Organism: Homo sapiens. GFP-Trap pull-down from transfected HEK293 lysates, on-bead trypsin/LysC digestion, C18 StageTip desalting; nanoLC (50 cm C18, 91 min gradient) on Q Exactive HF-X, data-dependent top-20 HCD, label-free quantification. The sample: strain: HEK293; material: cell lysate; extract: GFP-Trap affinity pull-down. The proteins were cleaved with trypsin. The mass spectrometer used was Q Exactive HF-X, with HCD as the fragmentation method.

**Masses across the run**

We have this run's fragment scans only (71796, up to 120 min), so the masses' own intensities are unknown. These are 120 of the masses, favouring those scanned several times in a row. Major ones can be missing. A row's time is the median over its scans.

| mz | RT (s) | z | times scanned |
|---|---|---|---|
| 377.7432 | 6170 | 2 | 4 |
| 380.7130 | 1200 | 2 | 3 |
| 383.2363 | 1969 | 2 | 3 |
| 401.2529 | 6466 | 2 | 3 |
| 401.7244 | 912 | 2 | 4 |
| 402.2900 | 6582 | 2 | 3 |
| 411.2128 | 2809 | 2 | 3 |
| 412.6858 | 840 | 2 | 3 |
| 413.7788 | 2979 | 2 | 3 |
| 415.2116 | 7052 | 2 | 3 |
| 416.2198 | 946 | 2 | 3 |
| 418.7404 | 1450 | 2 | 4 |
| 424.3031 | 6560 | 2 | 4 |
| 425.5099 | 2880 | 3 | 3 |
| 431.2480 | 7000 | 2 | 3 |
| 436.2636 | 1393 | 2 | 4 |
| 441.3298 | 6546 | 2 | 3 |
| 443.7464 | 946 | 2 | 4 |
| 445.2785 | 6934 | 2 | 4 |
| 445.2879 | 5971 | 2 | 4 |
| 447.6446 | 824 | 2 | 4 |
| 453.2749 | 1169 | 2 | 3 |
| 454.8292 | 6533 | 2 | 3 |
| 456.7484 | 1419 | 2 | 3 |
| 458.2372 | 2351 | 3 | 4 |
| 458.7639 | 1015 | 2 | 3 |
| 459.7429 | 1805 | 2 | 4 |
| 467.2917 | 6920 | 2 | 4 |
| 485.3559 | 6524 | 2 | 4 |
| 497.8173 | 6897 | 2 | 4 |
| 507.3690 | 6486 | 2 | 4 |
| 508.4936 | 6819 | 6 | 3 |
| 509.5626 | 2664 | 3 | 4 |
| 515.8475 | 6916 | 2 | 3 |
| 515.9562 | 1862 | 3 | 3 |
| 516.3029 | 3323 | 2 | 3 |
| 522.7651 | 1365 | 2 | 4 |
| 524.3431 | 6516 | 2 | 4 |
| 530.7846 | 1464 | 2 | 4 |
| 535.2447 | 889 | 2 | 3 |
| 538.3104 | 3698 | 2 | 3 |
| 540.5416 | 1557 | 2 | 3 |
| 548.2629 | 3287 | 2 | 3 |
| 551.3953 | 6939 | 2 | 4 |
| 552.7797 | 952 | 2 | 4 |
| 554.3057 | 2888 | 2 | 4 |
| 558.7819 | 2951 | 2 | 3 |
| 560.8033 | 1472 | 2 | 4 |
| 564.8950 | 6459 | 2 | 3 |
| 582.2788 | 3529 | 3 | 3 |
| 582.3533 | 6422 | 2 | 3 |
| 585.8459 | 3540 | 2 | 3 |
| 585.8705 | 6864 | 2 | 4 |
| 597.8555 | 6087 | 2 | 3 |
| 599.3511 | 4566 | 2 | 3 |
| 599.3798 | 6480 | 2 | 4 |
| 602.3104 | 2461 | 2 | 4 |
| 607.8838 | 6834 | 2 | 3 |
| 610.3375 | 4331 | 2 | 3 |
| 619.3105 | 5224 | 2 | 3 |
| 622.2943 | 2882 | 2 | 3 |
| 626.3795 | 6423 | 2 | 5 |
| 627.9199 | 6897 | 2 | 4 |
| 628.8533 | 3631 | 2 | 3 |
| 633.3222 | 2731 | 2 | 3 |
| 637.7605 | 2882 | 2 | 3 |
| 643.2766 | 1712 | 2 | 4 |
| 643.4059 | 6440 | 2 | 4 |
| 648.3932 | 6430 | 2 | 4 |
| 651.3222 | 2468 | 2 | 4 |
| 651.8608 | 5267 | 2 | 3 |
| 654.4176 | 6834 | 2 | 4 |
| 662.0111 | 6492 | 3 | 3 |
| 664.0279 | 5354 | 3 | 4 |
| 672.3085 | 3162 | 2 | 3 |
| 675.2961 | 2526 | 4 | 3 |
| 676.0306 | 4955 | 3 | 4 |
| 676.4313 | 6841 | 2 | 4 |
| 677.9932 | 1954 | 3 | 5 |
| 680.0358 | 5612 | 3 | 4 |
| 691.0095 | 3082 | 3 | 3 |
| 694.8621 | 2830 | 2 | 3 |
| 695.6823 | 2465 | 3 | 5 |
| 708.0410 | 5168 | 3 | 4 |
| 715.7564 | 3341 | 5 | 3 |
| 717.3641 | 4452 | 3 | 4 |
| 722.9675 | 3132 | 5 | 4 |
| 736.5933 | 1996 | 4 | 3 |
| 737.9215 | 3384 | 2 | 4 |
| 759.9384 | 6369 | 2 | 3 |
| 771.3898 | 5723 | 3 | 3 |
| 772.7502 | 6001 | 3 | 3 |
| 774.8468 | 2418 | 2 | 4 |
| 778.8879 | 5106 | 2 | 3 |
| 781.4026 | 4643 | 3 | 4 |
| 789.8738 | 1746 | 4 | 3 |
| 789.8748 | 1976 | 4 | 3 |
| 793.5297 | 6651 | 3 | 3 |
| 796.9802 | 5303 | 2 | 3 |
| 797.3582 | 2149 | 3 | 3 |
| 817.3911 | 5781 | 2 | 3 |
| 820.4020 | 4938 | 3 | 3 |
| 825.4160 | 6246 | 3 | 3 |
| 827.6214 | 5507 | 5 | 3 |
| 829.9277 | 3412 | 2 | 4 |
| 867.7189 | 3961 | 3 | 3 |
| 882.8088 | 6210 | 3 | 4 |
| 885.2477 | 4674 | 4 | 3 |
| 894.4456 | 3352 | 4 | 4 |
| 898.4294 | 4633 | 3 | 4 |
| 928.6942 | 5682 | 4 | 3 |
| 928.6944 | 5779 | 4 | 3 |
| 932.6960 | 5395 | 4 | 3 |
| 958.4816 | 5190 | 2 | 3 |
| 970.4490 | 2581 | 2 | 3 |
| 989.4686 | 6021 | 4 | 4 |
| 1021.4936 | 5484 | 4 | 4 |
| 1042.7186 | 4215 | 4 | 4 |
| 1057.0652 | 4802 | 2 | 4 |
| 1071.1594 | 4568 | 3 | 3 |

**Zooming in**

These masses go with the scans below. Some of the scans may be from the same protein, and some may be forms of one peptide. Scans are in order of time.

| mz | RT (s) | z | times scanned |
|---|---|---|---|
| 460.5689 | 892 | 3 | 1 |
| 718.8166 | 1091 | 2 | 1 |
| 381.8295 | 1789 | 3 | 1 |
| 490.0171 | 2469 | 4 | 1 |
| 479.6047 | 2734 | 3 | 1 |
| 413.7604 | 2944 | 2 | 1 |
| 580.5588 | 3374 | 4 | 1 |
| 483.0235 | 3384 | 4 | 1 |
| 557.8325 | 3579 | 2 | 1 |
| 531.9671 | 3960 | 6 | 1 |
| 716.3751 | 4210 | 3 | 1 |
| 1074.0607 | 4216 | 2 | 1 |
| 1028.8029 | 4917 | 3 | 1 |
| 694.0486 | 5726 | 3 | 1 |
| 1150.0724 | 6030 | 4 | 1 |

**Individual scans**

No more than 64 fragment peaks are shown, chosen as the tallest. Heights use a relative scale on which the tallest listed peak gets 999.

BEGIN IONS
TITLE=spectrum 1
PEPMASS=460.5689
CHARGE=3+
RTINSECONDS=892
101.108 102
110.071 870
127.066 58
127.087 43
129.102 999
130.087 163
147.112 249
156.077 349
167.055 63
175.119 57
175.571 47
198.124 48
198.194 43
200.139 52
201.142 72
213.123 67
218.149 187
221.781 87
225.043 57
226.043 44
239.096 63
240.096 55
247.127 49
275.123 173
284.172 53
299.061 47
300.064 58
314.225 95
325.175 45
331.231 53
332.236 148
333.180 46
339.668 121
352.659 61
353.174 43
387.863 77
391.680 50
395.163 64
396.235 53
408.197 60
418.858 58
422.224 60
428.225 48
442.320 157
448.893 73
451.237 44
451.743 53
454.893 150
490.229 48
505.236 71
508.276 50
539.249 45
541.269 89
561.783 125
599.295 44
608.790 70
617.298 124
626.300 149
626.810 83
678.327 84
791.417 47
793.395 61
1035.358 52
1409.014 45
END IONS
Candidate: KELGHHHGEAHK
Confidence: very high
From: Ribonucleoprotein PTB-binding 2 (RAVER2, Q9HCJ3)
What each peak is:
| m/z | ion |
|---|---|
| 101.108 | a1 |
| 110.071 | imm(H) |
| 129.102 | y1-H2O |
| 130.087 | y1-NH3 |
| 147.112 | y1 |
| 284.172 | y2 |
| 339.668 | y6^2 |
| 395.163 | HGEA internal |
| 408.197 | y7^2 |
| 454.893 | parent-NH3^3 |
| 505.236 | y9^2 |
| 541.269 | y5 |
| 561.783 | y10^2 |
| 608.790 | b11-NH3^2 |
| 617.298 | b11^2 |
| 626.300 | y11^2 |
| 678.327 | y6 |

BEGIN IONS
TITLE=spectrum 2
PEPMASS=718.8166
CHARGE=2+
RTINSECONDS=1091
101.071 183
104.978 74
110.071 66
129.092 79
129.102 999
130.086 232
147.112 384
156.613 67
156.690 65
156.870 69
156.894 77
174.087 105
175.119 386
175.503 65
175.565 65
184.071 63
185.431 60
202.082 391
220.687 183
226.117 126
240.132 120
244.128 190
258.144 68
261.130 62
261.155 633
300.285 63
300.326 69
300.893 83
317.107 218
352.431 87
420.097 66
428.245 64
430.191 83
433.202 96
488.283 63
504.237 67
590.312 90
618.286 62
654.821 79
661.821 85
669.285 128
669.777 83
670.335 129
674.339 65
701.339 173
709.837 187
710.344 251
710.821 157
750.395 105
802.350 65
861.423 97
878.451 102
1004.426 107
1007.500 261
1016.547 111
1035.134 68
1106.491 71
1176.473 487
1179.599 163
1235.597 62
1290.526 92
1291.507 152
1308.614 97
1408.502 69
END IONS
Candidate: VCQGEREMAGDNK
Confidence: very high
From: Stress-70 protein, mitochondrial (HSPA9, P38646)
What each peak is:
| m/z | ion |
|---|---|
| 101.071 | imm(Q) |
| 129.102 | y1-H2O |
| 130.086 | y1-NH3 |
| 147.112 | y1 |
| 244.128 | y2-NH3 |
| 261.155 | y2 |
| 433.202 | y4 |
| 504.237 | y5 |
| 669.285 | y12^2 |
| 802.350 | b7 |
| 1004.426 | b9 |
| 1106.491 | y10 |
| 1176.473 | b11 |
| 1290.526 | b12 |

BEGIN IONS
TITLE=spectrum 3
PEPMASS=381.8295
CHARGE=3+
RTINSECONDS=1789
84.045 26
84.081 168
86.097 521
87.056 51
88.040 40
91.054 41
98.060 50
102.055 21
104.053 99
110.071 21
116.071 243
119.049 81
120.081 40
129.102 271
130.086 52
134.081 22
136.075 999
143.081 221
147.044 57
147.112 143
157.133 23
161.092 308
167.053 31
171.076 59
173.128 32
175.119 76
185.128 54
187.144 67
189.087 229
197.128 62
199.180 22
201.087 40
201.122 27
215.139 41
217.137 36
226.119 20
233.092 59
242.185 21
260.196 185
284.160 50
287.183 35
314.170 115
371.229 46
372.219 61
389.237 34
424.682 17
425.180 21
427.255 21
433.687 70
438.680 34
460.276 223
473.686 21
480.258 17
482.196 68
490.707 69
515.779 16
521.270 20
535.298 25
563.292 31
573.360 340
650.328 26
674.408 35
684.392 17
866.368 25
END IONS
Candidate: unknown

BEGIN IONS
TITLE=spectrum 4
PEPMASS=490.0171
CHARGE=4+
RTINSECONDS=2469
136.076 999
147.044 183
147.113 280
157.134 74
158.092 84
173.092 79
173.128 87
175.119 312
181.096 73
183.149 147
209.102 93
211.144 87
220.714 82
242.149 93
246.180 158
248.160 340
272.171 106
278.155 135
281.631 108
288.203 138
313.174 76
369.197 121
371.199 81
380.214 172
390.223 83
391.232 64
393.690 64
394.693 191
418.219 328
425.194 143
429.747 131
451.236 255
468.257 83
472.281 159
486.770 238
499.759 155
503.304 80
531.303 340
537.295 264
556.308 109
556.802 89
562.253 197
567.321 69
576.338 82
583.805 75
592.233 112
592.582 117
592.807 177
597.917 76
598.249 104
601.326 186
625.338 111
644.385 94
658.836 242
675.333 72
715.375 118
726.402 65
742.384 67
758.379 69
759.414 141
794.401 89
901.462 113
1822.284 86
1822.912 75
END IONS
Candidate: AHQNLSHIPLAQQQLMK
Confidence: very high
From: a variant or close relative of Ribonucleoprotein PTB-binding 2 (RAVER2, Q9HCJ3)
What each peak is:
| m/z | ion |
|---|---|
| 147.113 | y1 |
| 209.102 | b2 |
| 278.155 | y2 |
| 371.199 | b10^3 |
| 391.232 | y3 |
| 394.693 | b7^2 |
| 451.236 | b8^2 |
| 499.759 | b9^2 |
| 556.308 | b10^2 |
| 758.379 | y6-NH3 |
| 901.462 | b8 |
Likely also present: RNFILDQTNVSAAAQRR, charge 4, m/z 490.77; its peaks: y1 175.119, b3 418.219, b4 531.303, b5 644.385, b6 759.414

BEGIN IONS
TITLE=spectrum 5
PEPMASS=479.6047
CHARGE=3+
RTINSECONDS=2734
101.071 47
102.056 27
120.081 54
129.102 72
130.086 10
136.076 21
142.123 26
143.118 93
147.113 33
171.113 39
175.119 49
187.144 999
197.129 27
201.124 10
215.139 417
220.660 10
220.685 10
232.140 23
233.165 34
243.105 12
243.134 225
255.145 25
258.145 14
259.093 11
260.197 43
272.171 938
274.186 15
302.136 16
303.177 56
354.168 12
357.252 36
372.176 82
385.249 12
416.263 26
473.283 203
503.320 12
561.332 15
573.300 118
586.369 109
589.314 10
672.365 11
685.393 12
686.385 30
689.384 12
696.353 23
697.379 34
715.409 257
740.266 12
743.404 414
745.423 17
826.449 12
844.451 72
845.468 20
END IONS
Candidate: KEAYDTLIKDLK
Confidence: high
From: Tumor necrosis factor receptor superfamily member 6 (FAS, P25445)
What each peak is:
| m/z | ion |
|---|---|
| 102.056 | imm(E) |
| 129.102 | y1-H2O |
| 130.086 | y1-NH3 |
| 136.076 | imm(Y) |
| 147.113 | y1 |
| 258.145 | b2 |
| 260.197 | y2 |
| 473.283 | y8^2 |
| 503.320 | y4 |
| 589.314 | b10^2 |
Likely also present: LEELGLAGR, charge 2, m/z 479.27; its peaks: y1 175.119, y2 232.140, b2 243.134, y3 303.177, b3 372.176, y4 416.263, y6 586.369, y7 715.409, y8 844.451

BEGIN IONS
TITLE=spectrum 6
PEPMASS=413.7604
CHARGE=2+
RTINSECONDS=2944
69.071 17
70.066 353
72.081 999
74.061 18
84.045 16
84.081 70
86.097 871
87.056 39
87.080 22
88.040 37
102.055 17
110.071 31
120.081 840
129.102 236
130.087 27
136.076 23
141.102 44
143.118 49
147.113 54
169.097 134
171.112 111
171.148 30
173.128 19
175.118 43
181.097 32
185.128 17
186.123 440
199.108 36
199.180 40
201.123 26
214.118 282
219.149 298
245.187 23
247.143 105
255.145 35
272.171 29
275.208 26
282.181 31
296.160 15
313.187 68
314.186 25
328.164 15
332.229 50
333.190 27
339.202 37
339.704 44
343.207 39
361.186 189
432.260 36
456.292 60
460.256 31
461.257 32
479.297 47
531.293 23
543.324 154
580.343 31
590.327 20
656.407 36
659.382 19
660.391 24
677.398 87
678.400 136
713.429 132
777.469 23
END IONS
Candidate: IGLSLAPR
Confidence: very high
From: F-box only protein 42 (FBXO42, Q6P3S6)
What each peak is:
| m/z | ion |
|---|---|
| 70.066 | imm(P) |
| 86.097 | imm(L/I) |
| 143.118 | a2 |
| 171.112 | b2 |
| 175.118 | y1 |
| 255.145 | y2-NH3 |
| 272.171 | y2 |
| 282.181 | LAP internal |
| 343.207 | y3 |
| 456.292 | y4 |
| 543.324 | y5 |
| 656.407 | y6 |
| 713.429 | y7 |
Likely also present: FVNVVPTFGKK, charge 3, m/z 412.58; its peaks: y1 147.113, b2 247.143, y2 275.208, y3 332.229, b3 361.186, b4 460.256, y4 479.297, y5 580.343, y6 677.398

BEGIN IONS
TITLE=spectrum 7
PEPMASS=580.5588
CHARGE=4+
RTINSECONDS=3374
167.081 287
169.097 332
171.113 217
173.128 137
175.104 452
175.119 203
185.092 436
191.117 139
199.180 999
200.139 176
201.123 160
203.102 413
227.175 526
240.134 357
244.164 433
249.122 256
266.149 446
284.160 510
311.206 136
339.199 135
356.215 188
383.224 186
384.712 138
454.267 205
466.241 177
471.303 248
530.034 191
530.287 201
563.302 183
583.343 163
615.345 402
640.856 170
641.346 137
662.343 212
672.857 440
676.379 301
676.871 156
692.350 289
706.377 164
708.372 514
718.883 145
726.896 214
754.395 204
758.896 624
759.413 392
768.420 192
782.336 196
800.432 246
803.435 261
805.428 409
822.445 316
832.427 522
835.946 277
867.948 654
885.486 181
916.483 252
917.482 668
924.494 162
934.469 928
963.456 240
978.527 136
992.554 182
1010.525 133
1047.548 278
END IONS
Candidate: TTPSVVAFTADGERLVGM(+15.99)PAKR
Confidence: very high
From: Stress-70 protein, mitochondrial (HSPA9, P38646)
What each peak is:
| m/z | ion |
|---|---|
| 175.104 | a2 |
| 175.119 | y1 |
| 185.092 | b2-H2O |
| 203.102 | b2 |
| 266.149 | PSV-H2O internal |
| 284.160 | PSV internal |
| 454.267 | PSVVA internal |
| 471.303 | y4 |
| 530.034 | y20^4 |
| 530.287 | y20^4 M+1 |
| 583.343 | y11-CH4SO^2 |
| 615.345 | y11^2 |
| 640.856 | y12-CH4SO^2 |
| 672.857 | y12^2 |
| 706.377 | y20^3 |
| 708.372 | y13^2 |
| 726.896 | y14-CH4SO^2 |
| 758.896 | y14^2 |
| 800.432 | y15-CH4SO^2 |
| 803.435 | b8 |
| 832.427 | y15^2 |
| 835.946 | y16-CH4SO^2 |
| 867.948 | y16^2 |
| 917.482 | y17^2 |
| 978.527 | y19-CH4SO^2 |
| 1010.525 | y19^2 |
Likely also present: ILELESSLEK, charge 2, m/z 580.82; its peaks: b2 227.175, b3 356.215, y5 563.302, y7 805.428, b8 885.486, y8 934.469, y9 1047.548

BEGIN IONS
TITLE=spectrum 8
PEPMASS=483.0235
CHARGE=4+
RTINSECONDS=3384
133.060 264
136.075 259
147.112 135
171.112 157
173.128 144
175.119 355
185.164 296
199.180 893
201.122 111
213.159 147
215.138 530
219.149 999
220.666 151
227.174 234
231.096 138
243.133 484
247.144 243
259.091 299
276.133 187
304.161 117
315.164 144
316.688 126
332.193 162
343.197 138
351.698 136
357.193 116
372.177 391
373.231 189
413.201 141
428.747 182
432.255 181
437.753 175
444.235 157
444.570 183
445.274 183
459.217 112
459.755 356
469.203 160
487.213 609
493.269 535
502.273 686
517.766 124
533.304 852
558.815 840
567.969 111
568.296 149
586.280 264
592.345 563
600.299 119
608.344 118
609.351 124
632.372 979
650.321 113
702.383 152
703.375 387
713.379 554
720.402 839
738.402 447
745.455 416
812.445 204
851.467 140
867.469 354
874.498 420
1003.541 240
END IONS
Candidate: none found
A peptide near this m/z would explain some peaks: VFQFLNAK, charge 2, m/z 483.77; its peaks: y1 147.112, b2 247.144, y3 332.193, y4 445.274, y5 592.345, y6 720.402, y7 867.469

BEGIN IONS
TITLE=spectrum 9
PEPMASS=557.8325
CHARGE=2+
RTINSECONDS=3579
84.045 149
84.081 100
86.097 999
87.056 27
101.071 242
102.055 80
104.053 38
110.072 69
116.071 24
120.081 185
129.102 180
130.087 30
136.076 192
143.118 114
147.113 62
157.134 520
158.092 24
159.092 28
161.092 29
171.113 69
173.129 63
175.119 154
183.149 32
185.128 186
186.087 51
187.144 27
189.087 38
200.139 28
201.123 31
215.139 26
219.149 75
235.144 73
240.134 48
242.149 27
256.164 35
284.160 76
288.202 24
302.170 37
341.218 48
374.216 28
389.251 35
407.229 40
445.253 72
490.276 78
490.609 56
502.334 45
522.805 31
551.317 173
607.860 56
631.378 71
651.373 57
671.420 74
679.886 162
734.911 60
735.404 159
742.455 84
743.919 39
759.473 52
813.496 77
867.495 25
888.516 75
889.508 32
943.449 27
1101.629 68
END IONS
Candidate: STLAALIAAQR
Confidence: very high
From: Ribonucleoprotein PTB-binding 2 (RAVER2, Q9HCJ3)
What each peak is:
| m/z | ion |
|---|---|
| 84.045 | imm(Q-NH3) |
| 86.097 | imm(L/I) |
| 101.071 | imm(Q) |
| 158.092 | y1-NH3 |
| 161.092 | a2 |
| 175.119 | y1 |
| 189.087 | b2 |
| 256.164 | LAA internal |
| 284.160 | b3-H2O |
| 302.170 | b3 |
| 374.216 | y3 |
| 445.253 | y4 |
| 671.420 | y6 |
| 742.455 | y7 |
| 813.496 | y8 |
Likely also present: ALQGSLGGVEKELTLR, charge 3, m/z 557.65; its peaks: b2 185.128, y2 288.202, y3 389.251, y4 502.334, y5 631.378, y6 759.473, y7 888.516, y10 1101.629

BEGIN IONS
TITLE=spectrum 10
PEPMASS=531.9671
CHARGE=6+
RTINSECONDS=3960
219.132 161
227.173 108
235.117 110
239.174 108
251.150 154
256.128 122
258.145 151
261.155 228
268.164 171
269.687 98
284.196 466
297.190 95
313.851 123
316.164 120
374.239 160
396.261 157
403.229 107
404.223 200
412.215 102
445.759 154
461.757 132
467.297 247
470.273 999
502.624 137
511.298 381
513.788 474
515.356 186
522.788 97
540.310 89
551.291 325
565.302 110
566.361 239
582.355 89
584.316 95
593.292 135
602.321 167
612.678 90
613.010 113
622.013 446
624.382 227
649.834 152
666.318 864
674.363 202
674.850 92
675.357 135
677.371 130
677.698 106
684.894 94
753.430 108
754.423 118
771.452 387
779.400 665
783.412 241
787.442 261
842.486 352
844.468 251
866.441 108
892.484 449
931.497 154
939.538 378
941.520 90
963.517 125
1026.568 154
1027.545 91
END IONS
Candidate: AVKPAVLGTPHSLPHLMNPSISPAFLHLNK
Confidence: very high
From: Ribonucleoprotein PTB-binding 2 (RAVER2, Q9HCJ3)
What each peak is:
| m/z | ion |
|---|---|
| 235.117 | PH internal |
| 251.150 | HL internal |
| 256.128 | GTP internal |
| 261.155 | y2 |
| 268.164 | PAV internal |
| 284.196 | AVL internal |
| 297.190 | KPA internal |
| 313.851 | y8^3 |
| 316.164 | PAF internal |
| 374.239 | y3 |
| 396.261 | b4 |
| 412.215 | NPSI internal |
| 461.757 | y8-NH3^2 |
| 467.297 | b5 |
| 470.273 | y8^2 |
| 502.624 | b15^3 |
| 511.298 | y4 |
| 513.788 | y9^2 |
| 540.310 | b16^3 |
| 566.361 | b6 |
| 622.013 | b18^3 |
| 624.382 | y5 |
| 684.894 | b14^2 |
| 753.430 | b15^2 |
| 754.423 | y6-NH3 |
| 771.452 | y6 |
| 842.486 | y7 |
| 939.538 | y8 |
| 963.517 | y27^3 |
| 1026.568 | y9 |

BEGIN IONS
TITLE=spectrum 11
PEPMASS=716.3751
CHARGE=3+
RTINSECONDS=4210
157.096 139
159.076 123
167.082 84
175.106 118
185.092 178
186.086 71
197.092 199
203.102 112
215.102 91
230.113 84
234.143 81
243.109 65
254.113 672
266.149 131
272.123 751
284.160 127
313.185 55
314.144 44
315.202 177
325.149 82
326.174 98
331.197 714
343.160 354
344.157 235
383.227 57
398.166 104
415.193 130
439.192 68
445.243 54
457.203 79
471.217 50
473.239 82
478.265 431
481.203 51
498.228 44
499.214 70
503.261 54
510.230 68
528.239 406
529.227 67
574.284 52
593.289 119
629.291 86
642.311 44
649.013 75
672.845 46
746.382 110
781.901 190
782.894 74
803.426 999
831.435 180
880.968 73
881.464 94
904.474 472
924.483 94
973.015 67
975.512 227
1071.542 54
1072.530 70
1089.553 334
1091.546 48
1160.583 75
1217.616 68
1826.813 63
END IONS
Compared with scan 7, this peptide measures about 172.10 Da lighter. The peaks in common include that scan's b2 and b8. Shifted by that mass, divided by the ion's charge: that scan's y14^2 to 672.845 (y13^2 here), y15^2 to 746.382 (y14^2 here), y16^2 to 781.901 (y15^2 here), y17^2 to 831.435 (y16^2 here), y19^2 to 924.483 (y18^2 here).
Candidate: TTPSVVAFTADGERLVGMPAK
Confidence: very high
From: Stress-70 protein, mitochondrial (HSPA9, P38646)
What each peak is:
| m/z | ion |
|---|---|
| 175.106 | a2 |
| 185.092 | b2-H2O |
| 203.102 | b2 |
| 266.149 | PSV-H2O internal |
| 284.160 | PSV internal |
| 315.202 | y3 |
| 383.227 | PSVV internal |
| 503.261 | y5 |
| 649.013 | y19^3 |
| 672.845 | y13^2 |
| 746.382 | y14^2 |
| 781.901 | y15^2 |
| 803.426 | b8 |
| 831.435 | y16^2 |
| 880.968 | y17^2 |
| 881.464 | y17^2 M+1 |
| 904.474 | b9 |
| 924.483 | y18^2 |
| 973.015 | y19^2 |
| 975.512 | b10 |
| 1072.530 | b11-H2O |

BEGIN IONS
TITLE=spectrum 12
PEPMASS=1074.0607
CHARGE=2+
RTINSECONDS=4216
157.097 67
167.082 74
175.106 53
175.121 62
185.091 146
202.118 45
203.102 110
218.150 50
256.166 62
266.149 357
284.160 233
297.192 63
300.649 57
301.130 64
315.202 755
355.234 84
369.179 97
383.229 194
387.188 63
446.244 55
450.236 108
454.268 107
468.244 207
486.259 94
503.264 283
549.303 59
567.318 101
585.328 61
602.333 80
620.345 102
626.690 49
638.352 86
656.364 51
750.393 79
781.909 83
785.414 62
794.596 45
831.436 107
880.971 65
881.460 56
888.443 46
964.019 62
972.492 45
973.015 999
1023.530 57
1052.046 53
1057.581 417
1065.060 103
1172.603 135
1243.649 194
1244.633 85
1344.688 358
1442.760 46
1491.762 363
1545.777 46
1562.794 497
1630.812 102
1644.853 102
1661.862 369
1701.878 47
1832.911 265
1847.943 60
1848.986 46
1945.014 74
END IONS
Same neutral mass as scan 11, at another charge and at about the same time. The peaks in common include that scan's b2, y3, y5, y15^2, y16^2, y17^2 and y19^2.
Candidate: TTPSVVAFTADGERLVGMPAK
Confidence: very high
From: Stress-70 protein, mitochondrial (HSPA9, P38646)
What each peak is:
| m/z | ion |
|---|---|
| 157.097 | VG internal |
| 175.106 | a2 |
| 185.091 | b2-H2O |
| 203.102 | b2 |
| 218.150 | y2 |
| 266.149 | PSV-H2O internal |
| 284.160 | PSV internal |
| 297.192 | y3-H2O |
| 315.202 | y3 |
| 369.179 | b4-H2O |
| 383.229 | PSVV internal |
| 387.188 | b4 |
| 446.244 | y4 |
| 454.268 | PSVVA internal |
| 468.244 | b5-H2O |
| 486.259 | b5 |
| 503.264 | y5 |
| 567.318 | b6-H2O |
| 585.328 | b6 |
| 602.333 | y6 |
| 638.352 | b7-H2O |
| 656.364 | b7 |
| 781.909 | y15^2 |
| 785.414 | b8-H2O |
| 831.436 | y16^2 |
| 880.971 | y17^2 |
| 964.019 | y19-H2O^2 |
| 973.015 | y19^2 |
| 1023.530 | y20^2 |
| 1057.581 | y10 |
| 1065.060 | parent-H2O^2 |
| 1172.603 | y11 |
| 1243.649 | y12 |
| 1344.688 | y13 |
| 1491.762 | y14 |
| 1545.777 | b15 |
| 1562.794 | y15 |
| 1644.853 | b16 |
| 1661.862 | y16 |
| 1701.878 | b17 |
| 1832.911 | b18 |
| 1847.943 | y18 |
| 1945.014 | y19 |

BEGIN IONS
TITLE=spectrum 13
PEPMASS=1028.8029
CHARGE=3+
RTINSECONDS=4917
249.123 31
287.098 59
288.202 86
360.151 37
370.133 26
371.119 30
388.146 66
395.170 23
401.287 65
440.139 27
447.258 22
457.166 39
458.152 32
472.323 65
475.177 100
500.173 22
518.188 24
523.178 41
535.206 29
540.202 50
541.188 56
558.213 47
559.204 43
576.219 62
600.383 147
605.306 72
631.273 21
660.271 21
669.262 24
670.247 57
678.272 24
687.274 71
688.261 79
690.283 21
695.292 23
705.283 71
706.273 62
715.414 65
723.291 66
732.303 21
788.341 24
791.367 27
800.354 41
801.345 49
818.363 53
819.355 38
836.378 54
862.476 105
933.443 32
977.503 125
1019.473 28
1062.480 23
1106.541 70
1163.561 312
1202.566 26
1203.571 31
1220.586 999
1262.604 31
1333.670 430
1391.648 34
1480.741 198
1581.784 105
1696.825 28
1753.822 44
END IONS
Candidate: HGAEPLPSEDENCTLVEVTEEEVENSVK picked at isotope +1
Confidence: high
From: Calcium/calmodulin-dependent protein kinase kinase 2 (CAMKK2, Q96RR4)
What each peak is:
| m/z | ion |
|---|---|
| 395.170 | b4 |
| 447.258 | y4 |
| 605.306 | b6 |
| 690.283 | b13^2 |
| 732.303 | b14-NH3^2 |
| 788.341 | b15-H2O^2 |
| 933.443 | y8 |
| 1062.480 | y9 |
| 1163.561 | y10 |
| 1262.604 | y11 |
| 1391.648 | y12 |

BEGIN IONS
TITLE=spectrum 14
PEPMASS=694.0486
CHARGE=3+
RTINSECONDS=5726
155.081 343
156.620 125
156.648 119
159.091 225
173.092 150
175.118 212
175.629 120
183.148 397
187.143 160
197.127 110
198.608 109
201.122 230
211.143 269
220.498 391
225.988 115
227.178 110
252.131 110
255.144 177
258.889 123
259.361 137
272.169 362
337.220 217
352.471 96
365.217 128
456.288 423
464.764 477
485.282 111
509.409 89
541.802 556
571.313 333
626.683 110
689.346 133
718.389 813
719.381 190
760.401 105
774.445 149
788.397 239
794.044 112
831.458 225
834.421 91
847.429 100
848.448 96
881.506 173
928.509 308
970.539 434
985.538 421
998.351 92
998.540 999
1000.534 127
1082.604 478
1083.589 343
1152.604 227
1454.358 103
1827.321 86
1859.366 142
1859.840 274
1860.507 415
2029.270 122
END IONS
Candidate: DGFNVRVPLPGPLFDALPR
Confidence: very high
From: Inositol polyphosphate-4-phosphatase type I A (INPP4A, Q96PE3)
What each peak is:
| m/z | ion |
|---|---|
| 155.081 | PG internal |
| 175.118 | y1 |
| 183.148 | PL-CO internal |
| 197.127 | VP internal |
| 211.143 | PL internal |
| 252.131 | PGP internal |
| 255.144 | y2-NH3 |
| 272.169 | y2 |
| 365.217 | PLPG internal |
| 456.288 | y4 |
| 464.764 | y8^2 |
| 541.802 | y10^2 |
| 571.313 | y5 |
| 689.346 | b6 |
| 718.389 | y6 |
| 760.401 | a7 |
| 774.445 | y14^2 |
| 788.397 | b7 |
| 831.458 | y7 |
| 848.448 | b16^2 |
| 928.509 | y8 |
| 970.539 | a9 |
| 985.538 | y9 |
| 998.540 | b9 |
| 1082.604 | y10 |
| 1152.604 | b11 |

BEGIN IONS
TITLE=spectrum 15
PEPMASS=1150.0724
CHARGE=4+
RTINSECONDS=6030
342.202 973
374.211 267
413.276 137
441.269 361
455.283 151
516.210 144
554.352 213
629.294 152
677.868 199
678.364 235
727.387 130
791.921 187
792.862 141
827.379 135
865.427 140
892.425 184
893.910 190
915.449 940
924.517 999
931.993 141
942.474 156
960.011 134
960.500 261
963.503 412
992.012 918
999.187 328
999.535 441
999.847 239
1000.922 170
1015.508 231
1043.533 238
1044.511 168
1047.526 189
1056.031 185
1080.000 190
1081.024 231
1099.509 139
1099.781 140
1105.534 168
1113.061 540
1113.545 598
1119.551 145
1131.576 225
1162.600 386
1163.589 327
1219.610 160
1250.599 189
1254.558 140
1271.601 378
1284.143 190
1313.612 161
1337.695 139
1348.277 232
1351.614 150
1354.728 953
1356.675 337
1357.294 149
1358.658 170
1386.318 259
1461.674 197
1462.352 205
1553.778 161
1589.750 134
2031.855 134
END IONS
Candidate: LVEVLDDPNEDHLYMVFELVNQGPVM(+15.99)EVPTLKPLSEDQAR picked at isotope +2
Confidence: high
From: Calcium/calmodulin-dependent protein kinase kinase 2 (CAMKK2, Q96RR4)
What each peak is:
| m/z | ion |
|---|---|
| 342.202 | b3 |
| 374.211 | y3 |
| 413.276 | a4 |
| 441.269 | b4 |
| 554.352 | b5 |
| 677.868 | y12^2 |
| 678.364 | y12^2 M+1 |
| 791.921 | y14^2 |
| 915.449 | y8 |
| 960.011 | y18-CH4SO^2 |
| 963.503 | y17^2 |
| 992.012 | y18^2 |
| 1043.533 | y9 |
| 1047.526 | y19-NH3^2 |
| 1056.031 | y19^2 |
| 1080.000 | b18^2 |
| 1113.061 | y20^2 |
| 1162.600 | y21^2 |
| 1337.695 | y12-NH3 |
| 1354.728 | y12 |
| 1553.778 | y27^2 |

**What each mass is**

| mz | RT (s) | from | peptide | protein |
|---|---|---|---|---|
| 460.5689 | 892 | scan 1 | KELGHHHGEAHK | RAVER2 |
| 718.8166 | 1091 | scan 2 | VCQGEREMAGDNK | HSPA9 |
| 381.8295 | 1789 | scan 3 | unassigned | - |
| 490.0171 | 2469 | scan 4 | AHQNLSHIPLAQQQLMK | a variant or close relative of RAVER2 |
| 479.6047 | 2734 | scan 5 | KEAYDTLIKDLK | FAS |
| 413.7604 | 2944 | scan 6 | IGLSLAPR | FBXO42 |
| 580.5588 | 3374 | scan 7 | TTPSVVAFTADGERLVGM(+15.99)PAKR | HSPA9 |
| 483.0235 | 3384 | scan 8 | unassigned | - |
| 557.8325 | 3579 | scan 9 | STLAALIAAQR | RAVER2 |
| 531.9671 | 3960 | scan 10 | AVKPAVLGTPHSLPHLMNPSISPAFLHLNK | RAVER2 |
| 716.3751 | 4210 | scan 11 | TTPSVVAFTADGERLVGMPAK | HSPA9 |
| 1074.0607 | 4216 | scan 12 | TTPSVVAFTADGERLVGMPAK | HSPA9 |
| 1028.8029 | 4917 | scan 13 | HGAEPLPSEDENCTLVEVTEEEVENSVK picked at isotope +1 | CAMKK2 |
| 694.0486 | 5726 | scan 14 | DGFNVRVPLPGPLFDALPR | INPP4A |
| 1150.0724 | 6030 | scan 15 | LVEVLDDPNEDHLYMVFELVNQGPVM(+15.99)EVPTLKPLSEDQAR picked at isotope +2 | CAMKK2 |

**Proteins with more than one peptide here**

- Scans 1, 4, 9 and 10: 4 peptides of Ribonucleoprotein PTB-binding 2 (RAVER2, Q9HCJ3) or of its close relatives.
- Scans 2, 7, 11 and 12: 3 peptides of Stress-70 protein, mitochondrial (HSPA9, P38646). These scans cover residues 86-107 and 486-498 of its 679 residues.
- Scans 13 and 15: 2 peptides of Calcium/calmodulin-dependent protein kinase kinase 2 (CAMKK2, Q96RR4). These scans cover residues 251-290 and 449-476 of its 588 residues.